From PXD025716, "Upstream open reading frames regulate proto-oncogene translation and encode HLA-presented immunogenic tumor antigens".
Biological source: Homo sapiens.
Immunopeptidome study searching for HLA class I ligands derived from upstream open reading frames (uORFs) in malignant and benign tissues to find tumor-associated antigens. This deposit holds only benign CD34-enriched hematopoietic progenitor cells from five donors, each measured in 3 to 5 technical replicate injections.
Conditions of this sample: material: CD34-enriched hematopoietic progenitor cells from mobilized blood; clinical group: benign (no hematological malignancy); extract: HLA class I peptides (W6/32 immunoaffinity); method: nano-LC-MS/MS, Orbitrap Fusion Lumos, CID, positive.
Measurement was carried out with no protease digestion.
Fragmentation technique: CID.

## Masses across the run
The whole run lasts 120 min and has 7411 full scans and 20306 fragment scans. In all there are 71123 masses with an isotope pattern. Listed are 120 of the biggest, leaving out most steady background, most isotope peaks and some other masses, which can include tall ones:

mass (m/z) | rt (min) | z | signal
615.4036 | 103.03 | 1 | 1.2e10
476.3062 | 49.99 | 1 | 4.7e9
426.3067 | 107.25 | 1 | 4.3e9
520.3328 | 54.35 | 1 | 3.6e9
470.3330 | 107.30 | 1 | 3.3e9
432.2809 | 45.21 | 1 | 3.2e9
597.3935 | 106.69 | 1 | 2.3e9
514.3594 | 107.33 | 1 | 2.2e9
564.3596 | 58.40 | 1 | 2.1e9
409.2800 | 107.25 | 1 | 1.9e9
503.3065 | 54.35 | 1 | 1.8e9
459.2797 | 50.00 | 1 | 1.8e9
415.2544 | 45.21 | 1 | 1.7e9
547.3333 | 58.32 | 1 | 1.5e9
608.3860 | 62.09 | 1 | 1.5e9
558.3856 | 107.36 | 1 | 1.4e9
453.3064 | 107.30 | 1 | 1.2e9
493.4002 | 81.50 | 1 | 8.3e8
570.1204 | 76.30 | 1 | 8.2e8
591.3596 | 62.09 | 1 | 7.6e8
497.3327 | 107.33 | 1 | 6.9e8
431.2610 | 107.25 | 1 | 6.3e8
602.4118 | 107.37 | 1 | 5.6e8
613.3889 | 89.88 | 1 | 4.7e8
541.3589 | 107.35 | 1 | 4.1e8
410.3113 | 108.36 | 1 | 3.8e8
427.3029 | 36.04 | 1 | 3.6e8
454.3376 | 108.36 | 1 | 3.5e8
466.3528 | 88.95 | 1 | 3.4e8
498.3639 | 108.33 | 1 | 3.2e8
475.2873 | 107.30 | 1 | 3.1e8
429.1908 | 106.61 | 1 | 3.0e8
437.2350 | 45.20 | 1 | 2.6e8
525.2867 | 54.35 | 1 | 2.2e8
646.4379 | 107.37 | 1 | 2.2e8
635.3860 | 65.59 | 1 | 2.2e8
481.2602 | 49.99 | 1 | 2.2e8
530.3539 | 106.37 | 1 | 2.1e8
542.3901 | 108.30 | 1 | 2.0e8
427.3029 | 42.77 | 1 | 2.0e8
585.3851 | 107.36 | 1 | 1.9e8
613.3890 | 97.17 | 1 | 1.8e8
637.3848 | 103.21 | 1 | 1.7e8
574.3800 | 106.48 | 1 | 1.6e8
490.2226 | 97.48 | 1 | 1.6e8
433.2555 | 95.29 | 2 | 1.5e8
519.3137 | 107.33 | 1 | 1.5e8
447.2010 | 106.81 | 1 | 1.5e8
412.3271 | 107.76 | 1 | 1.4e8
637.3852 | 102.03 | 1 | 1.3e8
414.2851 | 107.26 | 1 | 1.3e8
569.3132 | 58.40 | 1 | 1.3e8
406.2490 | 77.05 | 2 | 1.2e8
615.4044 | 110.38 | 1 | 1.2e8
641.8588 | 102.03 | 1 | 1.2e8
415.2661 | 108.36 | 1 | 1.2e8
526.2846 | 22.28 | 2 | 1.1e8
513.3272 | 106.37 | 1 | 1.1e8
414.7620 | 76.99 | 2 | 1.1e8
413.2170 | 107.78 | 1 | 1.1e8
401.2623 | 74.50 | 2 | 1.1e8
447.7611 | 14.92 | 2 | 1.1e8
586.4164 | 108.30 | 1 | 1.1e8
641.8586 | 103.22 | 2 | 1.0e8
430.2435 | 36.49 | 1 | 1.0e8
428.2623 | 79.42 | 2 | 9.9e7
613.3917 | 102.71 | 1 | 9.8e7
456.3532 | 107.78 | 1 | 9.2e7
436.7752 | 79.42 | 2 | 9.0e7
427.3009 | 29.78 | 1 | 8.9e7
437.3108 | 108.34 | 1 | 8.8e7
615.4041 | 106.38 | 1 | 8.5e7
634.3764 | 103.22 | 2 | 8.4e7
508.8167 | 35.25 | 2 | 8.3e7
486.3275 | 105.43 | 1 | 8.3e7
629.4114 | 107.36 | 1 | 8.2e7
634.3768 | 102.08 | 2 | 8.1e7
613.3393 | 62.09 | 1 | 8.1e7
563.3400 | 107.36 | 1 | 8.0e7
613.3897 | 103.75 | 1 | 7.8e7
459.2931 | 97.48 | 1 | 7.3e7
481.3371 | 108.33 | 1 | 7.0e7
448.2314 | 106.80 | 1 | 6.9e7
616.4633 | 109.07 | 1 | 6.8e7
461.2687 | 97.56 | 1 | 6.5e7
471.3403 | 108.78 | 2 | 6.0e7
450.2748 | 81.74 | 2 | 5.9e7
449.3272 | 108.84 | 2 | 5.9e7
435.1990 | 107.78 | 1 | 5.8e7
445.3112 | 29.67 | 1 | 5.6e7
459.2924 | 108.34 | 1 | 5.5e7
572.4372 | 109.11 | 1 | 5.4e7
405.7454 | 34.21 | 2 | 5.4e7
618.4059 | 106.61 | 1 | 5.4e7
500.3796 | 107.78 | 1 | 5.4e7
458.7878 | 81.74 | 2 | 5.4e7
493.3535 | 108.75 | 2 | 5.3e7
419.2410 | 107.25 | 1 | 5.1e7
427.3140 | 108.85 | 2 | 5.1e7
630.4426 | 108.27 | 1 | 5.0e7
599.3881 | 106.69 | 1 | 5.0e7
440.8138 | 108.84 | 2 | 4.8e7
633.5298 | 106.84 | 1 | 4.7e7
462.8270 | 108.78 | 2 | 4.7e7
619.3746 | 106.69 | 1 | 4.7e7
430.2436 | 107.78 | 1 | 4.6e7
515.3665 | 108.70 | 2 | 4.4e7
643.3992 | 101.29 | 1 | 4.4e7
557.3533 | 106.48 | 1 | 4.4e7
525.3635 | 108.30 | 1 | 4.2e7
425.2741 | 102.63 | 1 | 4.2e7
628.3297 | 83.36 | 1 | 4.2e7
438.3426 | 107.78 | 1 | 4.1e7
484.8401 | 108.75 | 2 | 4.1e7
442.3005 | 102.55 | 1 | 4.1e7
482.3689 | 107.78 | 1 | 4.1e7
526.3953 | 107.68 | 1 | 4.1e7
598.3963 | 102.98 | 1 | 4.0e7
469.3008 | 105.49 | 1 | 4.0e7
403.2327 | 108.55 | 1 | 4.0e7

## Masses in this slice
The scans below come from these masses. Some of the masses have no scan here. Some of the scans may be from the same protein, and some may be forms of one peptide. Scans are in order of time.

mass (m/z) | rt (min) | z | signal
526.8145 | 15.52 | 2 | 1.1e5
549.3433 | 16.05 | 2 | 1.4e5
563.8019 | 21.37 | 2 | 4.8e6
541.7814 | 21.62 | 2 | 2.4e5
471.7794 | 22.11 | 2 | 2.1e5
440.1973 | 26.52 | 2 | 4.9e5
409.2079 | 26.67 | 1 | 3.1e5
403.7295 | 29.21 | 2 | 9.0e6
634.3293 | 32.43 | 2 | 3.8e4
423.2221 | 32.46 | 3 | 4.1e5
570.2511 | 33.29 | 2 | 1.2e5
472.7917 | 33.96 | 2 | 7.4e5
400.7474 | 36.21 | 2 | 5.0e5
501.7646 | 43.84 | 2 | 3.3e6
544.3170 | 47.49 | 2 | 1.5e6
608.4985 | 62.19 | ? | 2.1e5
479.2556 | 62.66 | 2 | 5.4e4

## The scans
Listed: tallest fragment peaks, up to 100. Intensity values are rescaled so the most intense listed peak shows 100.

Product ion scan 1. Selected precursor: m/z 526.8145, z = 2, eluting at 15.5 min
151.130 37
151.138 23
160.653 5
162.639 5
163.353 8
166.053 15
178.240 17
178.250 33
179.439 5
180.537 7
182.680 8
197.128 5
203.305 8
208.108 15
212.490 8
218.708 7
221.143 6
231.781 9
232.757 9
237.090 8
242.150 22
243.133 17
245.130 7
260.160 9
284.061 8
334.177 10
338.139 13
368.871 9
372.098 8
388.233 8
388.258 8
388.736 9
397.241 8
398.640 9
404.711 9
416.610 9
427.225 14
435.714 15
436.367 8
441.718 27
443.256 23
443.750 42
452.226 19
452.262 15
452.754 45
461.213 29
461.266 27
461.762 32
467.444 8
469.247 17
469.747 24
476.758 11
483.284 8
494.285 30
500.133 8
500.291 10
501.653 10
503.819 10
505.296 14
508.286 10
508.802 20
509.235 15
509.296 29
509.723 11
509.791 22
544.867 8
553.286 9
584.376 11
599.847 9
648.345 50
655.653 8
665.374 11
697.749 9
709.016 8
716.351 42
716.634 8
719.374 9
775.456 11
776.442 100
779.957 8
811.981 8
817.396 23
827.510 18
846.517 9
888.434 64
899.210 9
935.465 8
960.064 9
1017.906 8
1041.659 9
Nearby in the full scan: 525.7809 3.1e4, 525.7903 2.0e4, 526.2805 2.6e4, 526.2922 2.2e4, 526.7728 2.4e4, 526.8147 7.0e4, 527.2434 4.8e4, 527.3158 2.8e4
Putative peptide: QPSRPVKQL (99%)
Identified fragments: b2-H2O = 208.108 | y2-H2O = 242.150 | y2-NH3 = 243.133 | y2 = 260.160 | b7-H2O 2+ = 388.233 | y3 = 388.258 | b7 2+ = 397.241 | b4-NH3 = 452.226 | b8-H2O 2+ = 452.262 | b8-NH3 2+ = 452.754 | b8 2+ = 461.266 | b4 = 469.247 | y5 = 584.376 | b6-NH3 = 648.345 | b6 = 665.374 | b7-H2O = 775.456 | b7-NH3 = 776.442 | y7 = 827.510
Likely interfering peptide: RPNNAYTAM[Oxidation] (2+, m/z 527.24): y1 = 166.053 | y2 = 237.090 | y3 = 338.139 | b5 = 553.286 | b6 = 716.351 | b7 = 817.396 | b8 = 888.434

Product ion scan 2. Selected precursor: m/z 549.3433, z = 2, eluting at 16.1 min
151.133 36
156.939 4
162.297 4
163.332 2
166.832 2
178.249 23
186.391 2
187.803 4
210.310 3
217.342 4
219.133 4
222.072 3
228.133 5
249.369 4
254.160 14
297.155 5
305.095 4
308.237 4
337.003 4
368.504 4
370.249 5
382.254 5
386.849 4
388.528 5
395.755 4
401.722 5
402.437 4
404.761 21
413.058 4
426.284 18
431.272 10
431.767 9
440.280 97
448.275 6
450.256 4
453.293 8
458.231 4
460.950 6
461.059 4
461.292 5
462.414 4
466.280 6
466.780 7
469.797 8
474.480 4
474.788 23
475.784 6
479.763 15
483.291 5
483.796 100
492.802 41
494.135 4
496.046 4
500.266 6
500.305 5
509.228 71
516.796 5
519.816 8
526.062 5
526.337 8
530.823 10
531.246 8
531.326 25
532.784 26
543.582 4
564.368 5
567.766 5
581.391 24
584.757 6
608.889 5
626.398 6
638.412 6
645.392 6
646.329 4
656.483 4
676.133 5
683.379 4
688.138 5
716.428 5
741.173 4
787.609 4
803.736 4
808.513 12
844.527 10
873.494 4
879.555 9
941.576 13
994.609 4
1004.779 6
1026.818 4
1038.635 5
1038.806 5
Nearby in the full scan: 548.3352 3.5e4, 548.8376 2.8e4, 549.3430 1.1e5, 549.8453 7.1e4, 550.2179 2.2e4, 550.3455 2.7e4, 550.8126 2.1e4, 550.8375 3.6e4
Putative peptide: RPKAKGGLASL (99%)
Identified fragments: y2 = 219.133 | GGL internal = 228.133 | b2 = 254.160 | b3 = 382.254 | b8-H2O 2+ = 395.755 | b8 2+ = 404.761 | b9-H2O 2+ = 431.272 | b9-NH3 2+ = 431.767 | b9 2+ = 440.280 | b4 = 453.293 | b10-H2O 2+ = 474.788 | b10 2+ = 483.796 | b5-NH3 = 564.368 | b5 = 581.391 | b6 = 638.412 | y7 = 645.392 | y8 = 716.428 | b8 = 808.513 | y9 = 844.527 | b9 = 879.555 | y10 = 941.576

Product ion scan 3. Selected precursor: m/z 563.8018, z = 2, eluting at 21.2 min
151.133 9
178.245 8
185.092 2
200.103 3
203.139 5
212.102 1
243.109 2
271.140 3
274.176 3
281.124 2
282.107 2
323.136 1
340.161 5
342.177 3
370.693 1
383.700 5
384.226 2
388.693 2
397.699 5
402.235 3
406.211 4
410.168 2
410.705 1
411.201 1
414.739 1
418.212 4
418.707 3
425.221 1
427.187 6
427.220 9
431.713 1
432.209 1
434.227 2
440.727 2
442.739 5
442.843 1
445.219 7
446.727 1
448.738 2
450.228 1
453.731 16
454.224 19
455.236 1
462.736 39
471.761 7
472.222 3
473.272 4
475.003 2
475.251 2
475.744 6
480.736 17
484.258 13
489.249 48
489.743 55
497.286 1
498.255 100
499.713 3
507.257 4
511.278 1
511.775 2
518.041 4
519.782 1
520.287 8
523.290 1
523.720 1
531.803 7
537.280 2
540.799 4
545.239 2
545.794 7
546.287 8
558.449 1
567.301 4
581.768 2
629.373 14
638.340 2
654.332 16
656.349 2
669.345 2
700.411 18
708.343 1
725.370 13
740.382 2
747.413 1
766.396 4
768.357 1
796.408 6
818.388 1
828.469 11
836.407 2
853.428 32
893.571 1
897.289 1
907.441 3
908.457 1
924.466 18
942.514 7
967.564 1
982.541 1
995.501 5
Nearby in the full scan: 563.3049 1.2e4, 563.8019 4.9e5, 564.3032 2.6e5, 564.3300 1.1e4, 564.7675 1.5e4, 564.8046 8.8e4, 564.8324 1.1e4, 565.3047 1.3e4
Putative peptide: SPNQARAQAAL (99%)
Identified fragments: b2 = 185.092 | QA internal = 200.103 | y2 = 203.139 | PN internal = 212.102 | NQ internal = 243.109 | a3 = 271.140 | y3 = 274.176 | b3-H2O = 281.124 | b3-NH3 = 282.107 | PNQ internal = 340.161 | AQAA internal = 342.177 | y4-H2O = 384.226 | y4 = 402.235 | b4-NH3 = 410.168 | PNQA internal = 411.201 | y8 2+ = 414.739 | b8-H2O 2+ = 418.212 | b8-NH3 2+ = 418.707 | b8 2+ = 427.220 | b9-H2O 2+ = 453.731 | b9-NH3 2+ = 454.224 | b9 2+ = 462.736 | y9 2+ = 471.761 | y5 = 473.272 | b10-H2O 2+ = 489.249 | b10-NH3 2+ = 489.743 | b10 2+ = 498.255 | y10-NH3 2+ = 511.775 | y10 2+ = 520.287 | PNQAR internal = 567.301 | y6 = 629.373 | PNQARA internal = 638.340 | b6 = 654.332 | y7 = 700.411 | b7-NH3 = 708.343 | b7 = 725.370 | y8 = 828.469 | b8-NH3 = 836.407 | b8 = 853.428 | b9-NH3 = 907.441 | b9 = 924.466 | y9 = 942.514 | b10 = 995.501

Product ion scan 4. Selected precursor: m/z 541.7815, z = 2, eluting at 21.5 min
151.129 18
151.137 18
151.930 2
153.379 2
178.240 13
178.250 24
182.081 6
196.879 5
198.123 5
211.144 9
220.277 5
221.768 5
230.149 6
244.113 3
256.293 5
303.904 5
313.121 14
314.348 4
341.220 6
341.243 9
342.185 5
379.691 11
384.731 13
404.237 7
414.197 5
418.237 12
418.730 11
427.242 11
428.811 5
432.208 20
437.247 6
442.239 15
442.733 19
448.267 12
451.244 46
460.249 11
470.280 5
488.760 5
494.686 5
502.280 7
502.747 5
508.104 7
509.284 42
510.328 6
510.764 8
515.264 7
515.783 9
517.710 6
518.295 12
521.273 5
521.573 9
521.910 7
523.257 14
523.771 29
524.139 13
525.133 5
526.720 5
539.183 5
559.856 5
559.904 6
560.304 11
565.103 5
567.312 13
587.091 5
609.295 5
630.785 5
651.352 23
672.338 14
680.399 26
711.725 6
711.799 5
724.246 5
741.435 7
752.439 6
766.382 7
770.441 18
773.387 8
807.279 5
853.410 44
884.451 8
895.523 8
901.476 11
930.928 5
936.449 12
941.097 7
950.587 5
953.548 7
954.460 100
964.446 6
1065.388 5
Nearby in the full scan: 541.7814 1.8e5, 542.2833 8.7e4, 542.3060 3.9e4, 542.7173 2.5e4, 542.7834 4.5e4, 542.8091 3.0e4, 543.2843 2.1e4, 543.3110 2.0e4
Putative peptide: KTSDKPLMY (99%)
Identified fragments: y1 = 182.081 | b2 = 230.149 | y2 = 313.121 | PLM internal = 342.185 | b4-H2O = 414.197 | b4 = 432.208 | b8-H2O 2+ = 442.239 | b8-NH3 2+ = 442.733 | b8 2+ = 451.244 | KPLM internal = 470.280 | y4 = 523.257 | b5 = 560.304 | y5 = 651.352 | y6 = 766.382 | b7 = 770.441 | y7 = 853.410 | b8-NH3 = 884.451 | b8 = 901.476 | y8-H2O = 936.449 | y8 = 954.460

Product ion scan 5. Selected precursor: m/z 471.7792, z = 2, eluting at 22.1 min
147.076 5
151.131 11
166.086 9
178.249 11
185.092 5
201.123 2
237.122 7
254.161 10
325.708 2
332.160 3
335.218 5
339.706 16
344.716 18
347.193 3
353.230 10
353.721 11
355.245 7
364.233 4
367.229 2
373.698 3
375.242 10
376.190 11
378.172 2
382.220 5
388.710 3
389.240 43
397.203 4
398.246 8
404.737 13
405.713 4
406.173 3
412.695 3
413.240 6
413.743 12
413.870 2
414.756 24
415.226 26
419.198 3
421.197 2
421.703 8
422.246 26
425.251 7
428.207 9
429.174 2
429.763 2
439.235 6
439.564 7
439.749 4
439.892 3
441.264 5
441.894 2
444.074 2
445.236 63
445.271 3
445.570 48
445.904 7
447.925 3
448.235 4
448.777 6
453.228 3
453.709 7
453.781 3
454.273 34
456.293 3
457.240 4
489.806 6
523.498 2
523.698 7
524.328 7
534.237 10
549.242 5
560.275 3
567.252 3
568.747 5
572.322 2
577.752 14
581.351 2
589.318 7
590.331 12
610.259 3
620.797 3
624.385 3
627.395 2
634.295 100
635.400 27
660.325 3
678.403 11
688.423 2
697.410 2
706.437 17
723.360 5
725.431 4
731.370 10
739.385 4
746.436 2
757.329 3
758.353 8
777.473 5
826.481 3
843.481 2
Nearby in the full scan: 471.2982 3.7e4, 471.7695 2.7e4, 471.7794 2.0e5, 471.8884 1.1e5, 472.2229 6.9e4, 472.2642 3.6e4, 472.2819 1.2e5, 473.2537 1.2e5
Putative peptide: VPRPGKAAF (99%)
Identified fragments: y1 = 166.086 | y2 = 237.122 | b3-H2O = 335.218 | b7-H2O 2+ = 344.716 | b3 = 353.230 | b7 2+ = 353.721 | b8 2+ = 389.240 | y8 2+ = 422.246 | PGKAA internal = 425.251 | y6 = 590.331 | b6 = 635.400 | b7-H2O = 688.423 | b7 = 706.437 | y7 = 746.436 | b8 = 777.473 | y8 = 843.481

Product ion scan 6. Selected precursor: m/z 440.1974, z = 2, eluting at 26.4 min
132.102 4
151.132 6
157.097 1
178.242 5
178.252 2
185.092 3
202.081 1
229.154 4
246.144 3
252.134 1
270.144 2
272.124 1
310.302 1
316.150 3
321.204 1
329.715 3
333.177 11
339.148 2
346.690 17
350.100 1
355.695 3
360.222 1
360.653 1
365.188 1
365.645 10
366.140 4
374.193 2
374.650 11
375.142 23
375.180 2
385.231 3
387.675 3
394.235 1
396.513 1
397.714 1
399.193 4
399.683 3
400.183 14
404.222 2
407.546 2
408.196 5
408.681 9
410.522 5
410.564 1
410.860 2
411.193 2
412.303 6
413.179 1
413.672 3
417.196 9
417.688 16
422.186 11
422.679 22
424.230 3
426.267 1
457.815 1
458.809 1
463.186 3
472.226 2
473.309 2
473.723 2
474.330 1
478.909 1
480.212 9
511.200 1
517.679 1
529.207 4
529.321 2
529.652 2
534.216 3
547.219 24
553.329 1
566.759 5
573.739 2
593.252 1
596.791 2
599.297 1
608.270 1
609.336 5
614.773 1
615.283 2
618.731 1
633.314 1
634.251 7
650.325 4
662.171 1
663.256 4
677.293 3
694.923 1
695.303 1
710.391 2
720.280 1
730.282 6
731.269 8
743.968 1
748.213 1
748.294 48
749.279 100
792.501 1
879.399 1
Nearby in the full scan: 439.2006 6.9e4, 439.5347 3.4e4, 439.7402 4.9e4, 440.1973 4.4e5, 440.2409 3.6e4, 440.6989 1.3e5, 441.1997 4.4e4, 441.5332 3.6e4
Putative peptide: SPSGAM[Oxidation]SNL (99%)
Identified fragments: y1 = 132.102 | a2 = 157.097 | b2 = 185.092 | y2 = 246.144 | b3 = 272.124 | y3-NH3 = 316.150 | y3 = 333.177 | b5 = 400.183 | parent-CH4SO 2+ = 408.196 | y4-NH3 = 463.186 | y4 = 480.212 | b6-H2O = 529.207 | b6 = 547.219 | y6 = 608.270 | b7 = 634.251 | y7-H2O = 677.293 | y7 = 695.303 | b8-H2O = 730.282 | b8-NH3 = 731.269 | b8 = 748.294

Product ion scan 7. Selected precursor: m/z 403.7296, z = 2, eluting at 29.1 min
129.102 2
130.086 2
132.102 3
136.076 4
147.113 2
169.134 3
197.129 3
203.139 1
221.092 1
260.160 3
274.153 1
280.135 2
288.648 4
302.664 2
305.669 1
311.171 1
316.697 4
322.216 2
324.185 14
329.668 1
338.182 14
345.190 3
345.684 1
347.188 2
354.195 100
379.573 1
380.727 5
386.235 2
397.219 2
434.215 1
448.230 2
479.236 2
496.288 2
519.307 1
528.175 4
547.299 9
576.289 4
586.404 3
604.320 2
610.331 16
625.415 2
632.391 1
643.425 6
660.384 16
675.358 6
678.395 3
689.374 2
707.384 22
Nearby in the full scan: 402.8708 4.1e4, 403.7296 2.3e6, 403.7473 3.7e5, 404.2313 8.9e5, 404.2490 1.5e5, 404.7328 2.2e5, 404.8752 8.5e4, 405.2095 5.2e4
Putative peptide: VPNVHGAL (99%)
Identified fragments: y1 = 132.102 | a2 = 169.134 | b2 = 197.129 | y2 = 203.139 | y3 = 260.160 | b5 2+ = 274.153 | b6 2+ = 302.664 | y6 2+ = 305.669 | b3 = 311.171 | b7-NH3 2+ = 329.668 | b7 2+ = 338.182 | y7-NH3 2+ = 345.684 | y7 2+ = 354.195 | y4 = 397.219 | PNVH internal = 448.230 | y5 = 496.288 | a5 = 519.307 | b5 = 547.299 | PNVHGA internal = 576.289 | b6 = 604.320 | y6 = 610.331 | b7 = 675.358 | y7 = 707.384

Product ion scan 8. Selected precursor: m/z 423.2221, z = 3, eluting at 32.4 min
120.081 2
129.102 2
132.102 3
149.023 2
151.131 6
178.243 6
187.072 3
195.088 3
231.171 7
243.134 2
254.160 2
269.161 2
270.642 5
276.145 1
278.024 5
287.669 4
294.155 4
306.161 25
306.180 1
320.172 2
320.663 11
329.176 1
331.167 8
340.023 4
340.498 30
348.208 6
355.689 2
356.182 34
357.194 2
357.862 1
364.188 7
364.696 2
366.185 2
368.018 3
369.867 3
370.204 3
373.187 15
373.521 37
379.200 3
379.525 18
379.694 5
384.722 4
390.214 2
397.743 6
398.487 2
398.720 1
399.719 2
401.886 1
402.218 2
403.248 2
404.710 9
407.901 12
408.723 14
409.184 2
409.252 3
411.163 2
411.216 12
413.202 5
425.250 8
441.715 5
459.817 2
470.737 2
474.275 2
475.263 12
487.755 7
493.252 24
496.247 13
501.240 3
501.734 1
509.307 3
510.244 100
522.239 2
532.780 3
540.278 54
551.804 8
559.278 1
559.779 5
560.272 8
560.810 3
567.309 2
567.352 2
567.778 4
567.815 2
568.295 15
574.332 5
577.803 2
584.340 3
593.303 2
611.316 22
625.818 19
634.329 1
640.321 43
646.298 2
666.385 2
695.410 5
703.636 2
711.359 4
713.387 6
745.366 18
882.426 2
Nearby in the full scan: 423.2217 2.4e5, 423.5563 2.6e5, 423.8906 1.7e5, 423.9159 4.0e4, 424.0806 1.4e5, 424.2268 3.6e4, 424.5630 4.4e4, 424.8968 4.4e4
Putative peptide: QPRGAFADGHVL (99%)
Identified fragments: imm. F = 120.081 | y1 = 132.102 | AD internal = 187.072 | GH internal = 195.088 | y2 = 231.171 | PR internal = 254.160 | y5 2+ = 270.642 | GHV internal = 294.155 | y6 2+ = 306.161 | b6-H2O 2+ = 320.172 | b6-NH3 2+ = 320.663 | b6 2+ = 329.176 | b7-H2O 2+ = 355.689 | b7-NH3 2+ = 356.182 | b7 2+ = 364.696 | y7 2+ = 379.694 | DGHV internal = 409.184 | b8-H2O 2+ = 413.202 | y4 = 425.250 | b9-H2O 2+ = 441.715 | b5-NH3 = 493.252 | b10-H2O 2+ = 510.244 | y5 = 540.278 | b11-H2O 2+ = 559.779 | b11-NH3 2+ = 560.272 | y6-H2O = 593.303 | y6 = 611.316 | parent 2+ = 634.329 | b6-NH3 = 640.321 | b7-NH3 = 711.359 | b9-H2O = 882.426

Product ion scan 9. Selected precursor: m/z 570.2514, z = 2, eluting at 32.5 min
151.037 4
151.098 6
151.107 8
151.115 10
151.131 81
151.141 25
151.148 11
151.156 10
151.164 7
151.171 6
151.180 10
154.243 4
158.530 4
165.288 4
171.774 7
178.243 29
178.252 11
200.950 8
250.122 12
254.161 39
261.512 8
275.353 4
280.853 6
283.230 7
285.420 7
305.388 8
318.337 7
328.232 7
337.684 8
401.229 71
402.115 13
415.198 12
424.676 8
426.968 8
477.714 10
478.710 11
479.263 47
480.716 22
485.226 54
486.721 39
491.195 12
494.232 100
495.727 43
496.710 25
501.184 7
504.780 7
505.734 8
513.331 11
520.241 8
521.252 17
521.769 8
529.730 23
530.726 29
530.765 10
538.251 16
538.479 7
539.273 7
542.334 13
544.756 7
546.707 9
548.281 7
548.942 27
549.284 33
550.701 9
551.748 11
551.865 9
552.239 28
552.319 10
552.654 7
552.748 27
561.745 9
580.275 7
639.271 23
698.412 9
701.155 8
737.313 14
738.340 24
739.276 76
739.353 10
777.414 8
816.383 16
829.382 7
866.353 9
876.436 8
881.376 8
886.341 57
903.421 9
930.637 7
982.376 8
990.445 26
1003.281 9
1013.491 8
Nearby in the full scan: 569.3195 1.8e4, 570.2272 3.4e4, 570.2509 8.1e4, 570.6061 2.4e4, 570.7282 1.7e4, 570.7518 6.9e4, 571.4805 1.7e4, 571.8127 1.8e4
Putative peptide: RPFPGNM[Oxidation]SSM (85%)
Identified fragments: b2 = 254.161 | b3 = 401.229 | b9-H2O 2+ = 486.721 | b9 2+ = 495.727 | parent-CH4SO 2+ = 538.251 | y7 = 739.276 | b7 = 816.383 | y8 = 886.341 | b8 = 903.421 | b9 = 990.445

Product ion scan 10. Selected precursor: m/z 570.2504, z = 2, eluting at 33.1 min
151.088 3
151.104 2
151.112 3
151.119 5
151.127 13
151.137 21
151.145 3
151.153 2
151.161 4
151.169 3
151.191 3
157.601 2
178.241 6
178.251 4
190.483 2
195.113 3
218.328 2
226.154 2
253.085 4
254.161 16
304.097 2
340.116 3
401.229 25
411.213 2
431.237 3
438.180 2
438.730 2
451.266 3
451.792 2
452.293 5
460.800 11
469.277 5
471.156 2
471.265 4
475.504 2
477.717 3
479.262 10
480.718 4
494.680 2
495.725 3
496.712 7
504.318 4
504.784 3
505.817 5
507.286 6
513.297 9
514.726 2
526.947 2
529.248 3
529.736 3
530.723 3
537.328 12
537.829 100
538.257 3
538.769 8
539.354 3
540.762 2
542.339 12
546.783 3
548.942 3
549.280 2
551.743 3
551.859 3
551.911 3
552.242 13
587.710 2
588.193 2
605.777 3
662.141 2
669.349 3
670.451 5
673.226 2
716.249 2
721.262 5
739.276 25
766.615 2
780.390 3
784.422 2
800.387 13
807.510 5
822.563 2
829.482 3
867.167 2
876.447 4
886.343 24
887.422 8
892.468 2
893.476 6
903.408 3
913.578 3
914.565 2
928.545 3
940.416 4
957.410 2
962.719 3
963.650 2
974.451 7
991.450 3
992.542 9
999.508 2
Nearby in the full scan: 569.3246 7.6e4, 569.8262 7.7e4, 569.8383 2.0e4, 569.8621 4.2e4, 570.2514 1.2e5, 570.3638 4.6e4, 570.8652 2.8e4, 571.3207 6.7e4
Same precursor as scan 9. A modification may sit on another residue here, which would move the fragments between the two sites. The peaks in common include scan 9's b2, b3, y7 and y8.
Putative peptide: RPFPGNMSSM[Oxidation] (99%)
Identified fragments: y2 = 253.085 | b2 = 254.161 | y3 = 340.116 | b3 = 401.229 | y4 = 471.156 | parent-CH4SO 2+ = 538.257 | b6 = 669.349 | y7-H2O = 721.262 | y7 = 739.276 | b7 = 800.387 | y8 = 886.343 | b8 = 887.422 | b9 = 974.451

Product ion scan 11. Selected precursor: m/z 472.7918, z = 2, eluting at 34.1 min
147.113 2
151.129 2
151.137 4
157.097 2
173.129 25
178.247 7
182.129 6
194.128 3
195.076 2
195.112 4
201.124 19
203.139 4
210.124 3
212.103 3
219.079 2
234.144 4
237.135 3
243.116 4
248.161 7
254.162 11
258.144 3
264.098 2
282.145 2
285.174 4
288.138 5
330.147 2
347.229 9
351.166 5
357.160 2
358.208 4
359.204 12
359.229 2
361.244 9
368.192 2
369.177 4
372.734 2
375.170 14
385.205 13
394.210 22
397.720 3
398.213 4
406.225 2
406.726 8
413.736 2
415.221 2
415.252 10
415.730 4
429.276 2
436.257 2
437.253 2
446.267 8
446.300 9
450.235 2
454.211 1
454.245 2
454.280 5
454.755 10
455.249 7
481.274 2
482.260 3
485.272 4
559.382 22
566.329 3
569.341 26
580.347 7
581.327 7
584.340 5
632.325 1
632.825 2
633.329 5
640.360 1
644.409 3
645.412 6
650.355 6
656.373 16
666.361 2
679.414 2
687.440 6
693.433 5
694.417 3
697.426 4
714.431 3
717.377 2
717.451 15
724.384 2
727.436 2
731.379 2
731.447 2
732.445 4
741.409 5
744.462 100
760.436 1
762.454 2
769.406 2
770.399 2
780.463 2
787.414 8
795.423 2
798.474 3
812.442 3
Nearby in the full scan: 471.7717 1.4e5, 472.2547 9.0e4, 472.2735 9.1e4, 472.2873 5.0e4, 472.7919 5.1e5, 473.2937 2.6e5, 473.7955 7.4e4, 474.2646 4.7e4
Putative peptide: SLGQVVITK (99%)
Identified fragments: y1 = 147.113 | a2 = 173.129 | b2 = 201.124 | y2 = 248.161 | b3 = 258.144 | y3 = 361.244 | b4-H2O = 368.192 | b4-NH3 = 369.177 | y7 2+ = 372.734 | y8 2+ = 429.276 | b5 = 485.272 | y5 = 559.382 | b6-H2O = 566.329 | b6 = 584.340 | b7-H2O = 679.414 | y6 = 687.440 | b7 = 697.426 | y7-NH3 = 727.436 | y7 = 744.462 | b8-H2O = 780.463 | b8 = 798.474

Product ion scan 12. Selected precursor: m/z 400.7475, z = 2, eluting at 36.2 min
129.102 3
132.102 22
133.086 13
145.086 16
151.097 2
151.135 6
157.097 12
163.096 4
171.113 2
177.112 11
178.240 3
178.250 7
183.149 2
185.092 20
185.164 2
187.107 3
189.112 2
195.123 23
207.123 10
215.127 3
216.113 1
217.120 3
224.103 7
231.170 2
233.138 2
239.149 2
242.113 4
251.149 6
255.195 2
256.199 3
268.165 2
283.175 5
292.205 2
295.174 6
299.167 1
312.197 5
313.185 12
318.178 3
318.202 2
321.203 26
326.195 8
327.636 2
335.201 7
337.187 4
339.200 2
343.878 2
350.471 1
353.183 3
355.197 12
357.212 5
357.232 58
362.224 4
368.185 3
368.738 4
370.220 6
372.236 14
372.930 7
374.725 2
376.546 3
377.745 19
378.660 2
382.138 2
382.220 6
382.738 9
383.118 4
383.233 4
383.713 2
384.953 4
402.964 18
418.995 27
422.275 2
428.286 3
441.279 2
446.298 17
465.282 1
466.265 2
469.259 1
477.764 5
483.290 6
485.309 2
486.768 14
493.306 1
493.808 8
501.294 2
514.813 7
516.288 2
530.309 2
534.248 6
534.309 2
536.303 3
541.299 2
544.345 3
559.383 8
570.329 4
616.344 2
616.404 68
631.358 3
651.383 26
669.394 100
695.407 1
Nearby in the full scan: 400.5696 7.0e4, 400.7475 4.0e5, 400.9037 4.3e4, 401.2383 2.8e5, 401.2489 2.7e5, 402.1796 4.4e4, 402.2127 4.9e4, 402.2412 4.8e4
Putative peptide: SPGLKSVL (99%)
Identified fragments: y1 = 132.102 | a2 = 157.097 | GL internal = 171.113 | b2 = 185.092 | SV internal = 187.107 | b3-H2O = 224.103 | y2 = 231.170 | b3 = 242.113 | PGL internal = 268.165 | y3 = 318.202 | b7-H2O 2+ = 326.195 | b7 2+ = 335.201 | b4-H2O = 337.187 | b4 = 355.197 | y7 2+ = 357.232 | y4-H2O = 428.286 | y4 = 446.298 | b5-H2O = 465.282 | b5-NH3 = 466.265 | b5 = 483.290 | y5 = 559.383 | b6 = 570.329 | y6 = 616.404 | b7-H2O = 651.383 | b7 = 669.394

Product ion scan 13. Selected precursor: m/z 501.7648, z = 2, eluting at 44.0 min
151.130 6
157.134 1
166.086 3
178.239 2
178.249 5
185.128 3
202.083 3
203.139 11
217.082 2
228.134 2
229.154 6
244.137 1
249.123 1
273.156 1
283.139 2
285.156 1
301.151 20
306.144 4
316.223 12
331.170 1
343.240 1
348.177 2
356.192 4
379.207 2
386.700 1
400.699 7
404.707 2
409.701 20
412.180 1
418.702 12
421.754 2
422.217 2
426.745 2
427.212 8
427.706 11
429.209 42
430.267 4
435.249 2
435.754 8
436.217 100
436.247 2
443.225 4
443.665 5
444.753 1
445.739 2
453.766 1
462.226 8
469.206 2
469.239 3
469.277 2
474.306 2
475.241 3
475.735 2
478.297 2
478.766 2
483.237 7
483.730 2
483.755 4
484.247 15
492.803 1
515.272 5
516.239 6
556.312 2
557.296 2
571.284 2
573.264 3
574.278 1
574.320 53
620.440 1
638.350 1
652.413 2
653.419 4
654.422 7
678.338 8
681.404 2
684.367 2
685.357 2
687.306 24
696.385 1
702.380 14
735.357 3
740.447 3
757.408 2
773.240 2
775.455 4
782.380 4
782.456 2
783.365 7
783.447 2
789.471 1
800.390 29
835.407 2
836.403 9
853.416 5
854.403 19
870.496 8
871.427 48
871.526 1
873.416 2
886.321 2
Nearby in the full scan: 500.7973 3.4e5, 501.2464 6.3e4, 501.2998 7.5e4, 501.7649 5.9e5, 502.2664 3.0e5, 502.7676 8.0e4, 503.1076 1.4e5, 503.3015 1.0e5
Putative peptide: NSVQSGNLAL (99%)
Identified fragments: y2-H2O = 185.128 | b2 = 202.083 | y2 = 203.139 | VQ internal = 228.134 | a3 = 273.156 | b3-H2O = 283.139 | GNL internal = 285.156 | b3 = 301.151 | y3 = 316.223 | GNLA internal = 356.192 | b4-NH3 = 412.180 | b4 = 429.209 | y4 = 430.267 | b5 = 516.239 | y6-H2O = 556.312 | y6-NH3 = 557.296 | b6 = 573.264 | y6 = 574.320 | y7-H2O = 684.367 | y7-NH3 = 685.357 | b7 = 687.306 | y7 = 702.380 | b8-H2O = 782.380 | b8-NH3 = 783.365 | b8 = 800.390 | b9-H2O = 853.416 | b9-NH3 = 854.403 | b9 = 871.427

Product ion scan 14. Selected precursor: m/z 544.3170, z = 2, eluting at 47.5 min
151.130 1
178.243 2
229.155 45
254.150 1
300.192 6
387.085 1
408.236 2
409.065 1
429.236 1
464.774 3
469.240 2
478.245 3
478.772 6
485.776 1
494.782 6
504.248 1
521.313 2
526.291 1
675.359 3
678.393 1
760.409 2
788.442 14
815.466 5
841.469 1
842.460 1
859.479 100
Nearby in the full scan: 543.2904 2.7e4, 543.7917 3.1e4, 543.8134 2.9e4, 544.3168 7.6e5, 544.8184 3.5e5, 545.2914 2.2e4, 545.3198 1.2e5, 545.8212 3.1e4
Compared with scan 7, this peptide measures about 281.17 Da heavier. Recurring here: that scan's b7. Shifted by that mass, divided by the ion's charge: scan 7's b7 2+ to 478.772 (b10 2+ here), y4 to 678.393 (y7 here), y7 2+ to 494.782 (y10 2+ here).
Putative peptide: VPNVHGALAPL (99%)
Identified fragments: y2 = 229.155 | y3 = 300.192 | b10 2+ = 478.772 | y10 2+ = 494.782 | b7 = 675.359 | y7 = 678.393 | b8 = 788.442 | b9-H2O = 841.469 | b9-NH3 = 842.460 | b9 = 859.479

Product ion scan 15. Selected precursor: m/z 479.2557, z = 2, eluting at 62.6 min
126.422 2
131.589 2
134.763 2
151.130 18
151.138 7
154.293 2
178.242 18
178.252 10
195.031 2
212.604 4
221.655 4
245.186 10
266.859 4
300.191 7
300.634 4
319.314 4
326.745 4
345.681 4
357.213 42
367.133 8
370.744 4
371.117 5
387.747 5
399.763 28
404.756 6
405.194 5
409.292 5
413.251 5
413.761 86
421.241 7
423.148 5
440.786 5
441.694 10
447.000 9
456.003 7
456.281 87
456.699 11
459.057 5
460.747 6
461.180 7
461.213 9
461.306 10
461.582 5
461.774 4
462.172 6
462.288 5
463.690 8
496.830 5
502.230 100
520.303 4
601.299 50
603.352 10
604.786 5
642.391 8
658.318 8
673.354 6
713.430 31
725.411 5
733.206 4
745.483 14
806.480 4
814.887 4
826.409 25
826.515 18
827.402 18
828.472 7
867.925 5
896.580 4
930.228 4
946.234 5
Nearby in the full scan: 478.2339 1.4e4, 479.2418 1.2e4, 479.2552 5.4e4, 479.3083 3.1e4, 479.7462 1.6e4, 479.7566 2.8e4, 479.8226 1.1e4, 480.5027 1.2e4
Putative peptide: APDAFVGPAL (99%)
Identified fragments: y3 = 300.191 | y4 = 357.213 | y5 = 456.281 | b5 = 502.230 | b6 = 601.299 | y6 = 603.352 | b7 = 658.318 | b9 = 826.409

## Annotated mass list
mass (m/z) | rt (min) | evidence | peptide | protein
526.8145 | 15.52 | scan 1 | QPSRPVKQL | CHD8
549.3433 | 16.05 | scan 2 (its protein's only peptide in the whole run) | RPKAKGGLASL | BRF1 (rests on one peptide)
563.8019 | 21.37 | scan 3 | SPNQARAQAAL | PTBP1
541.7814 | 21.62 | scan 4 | KTSDKPLMY | UBN2
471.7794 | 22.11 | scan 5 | VPRPGKAAF | KDM4B
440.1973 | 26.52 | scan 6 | SPSGAM[Oxidation]SNL | ARID1B
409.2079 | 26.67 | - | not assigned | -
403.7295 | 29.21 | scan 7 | VPNVHGAL | PTBP1
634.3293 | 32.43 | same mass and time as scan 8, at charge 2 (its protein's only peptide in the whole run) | QPRGAFADGHVL | NISCH (rests on one peptide)
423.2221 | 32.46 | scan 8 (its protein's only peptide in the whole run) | QPRGAFADGHVL | NISCH (rests on one peptide)
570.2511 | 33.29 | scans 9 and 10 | RPFPGNMSSM[Oxidation] | ARID1B
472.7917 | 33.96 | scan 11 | SLGQVVITK | KDM4B
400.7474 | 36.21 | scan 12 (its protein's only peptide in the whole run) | SPGLKSVL | SMG7 (rests on one peptide)
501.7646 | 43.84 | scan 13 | NSVQSGNLAL | PTBP1
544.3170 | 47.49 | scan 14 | VPNVHGALAPL | PTBP1
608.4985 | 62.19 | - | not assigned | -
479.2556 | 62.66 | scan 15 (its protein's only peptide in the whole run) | APDAFVGPAL | KLF1 (rests on one peptide)

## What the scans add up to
- Scans 3, 7, 13 and 14: 4 peptides of Polypyrimidine tract-binding protein 1 (PTBP1, P26599). These scans cover residues 141-151, 155-164 and 327-337 of its 557 residues.
- Scans 5 and 11: 2 peptides of Lysine-specific demethylase 4B (KDM4B, O94953). These scans cover residues 532-540 and 920-928 of its 1096 residues.
- Scans 6, 9 and 10: 2 peptides of AT-rich interactive domain-containing protein 1B (ARID1B, Q8NFD5). These scans cover residues 977-986 and 1383-1391 of its 2319 residues.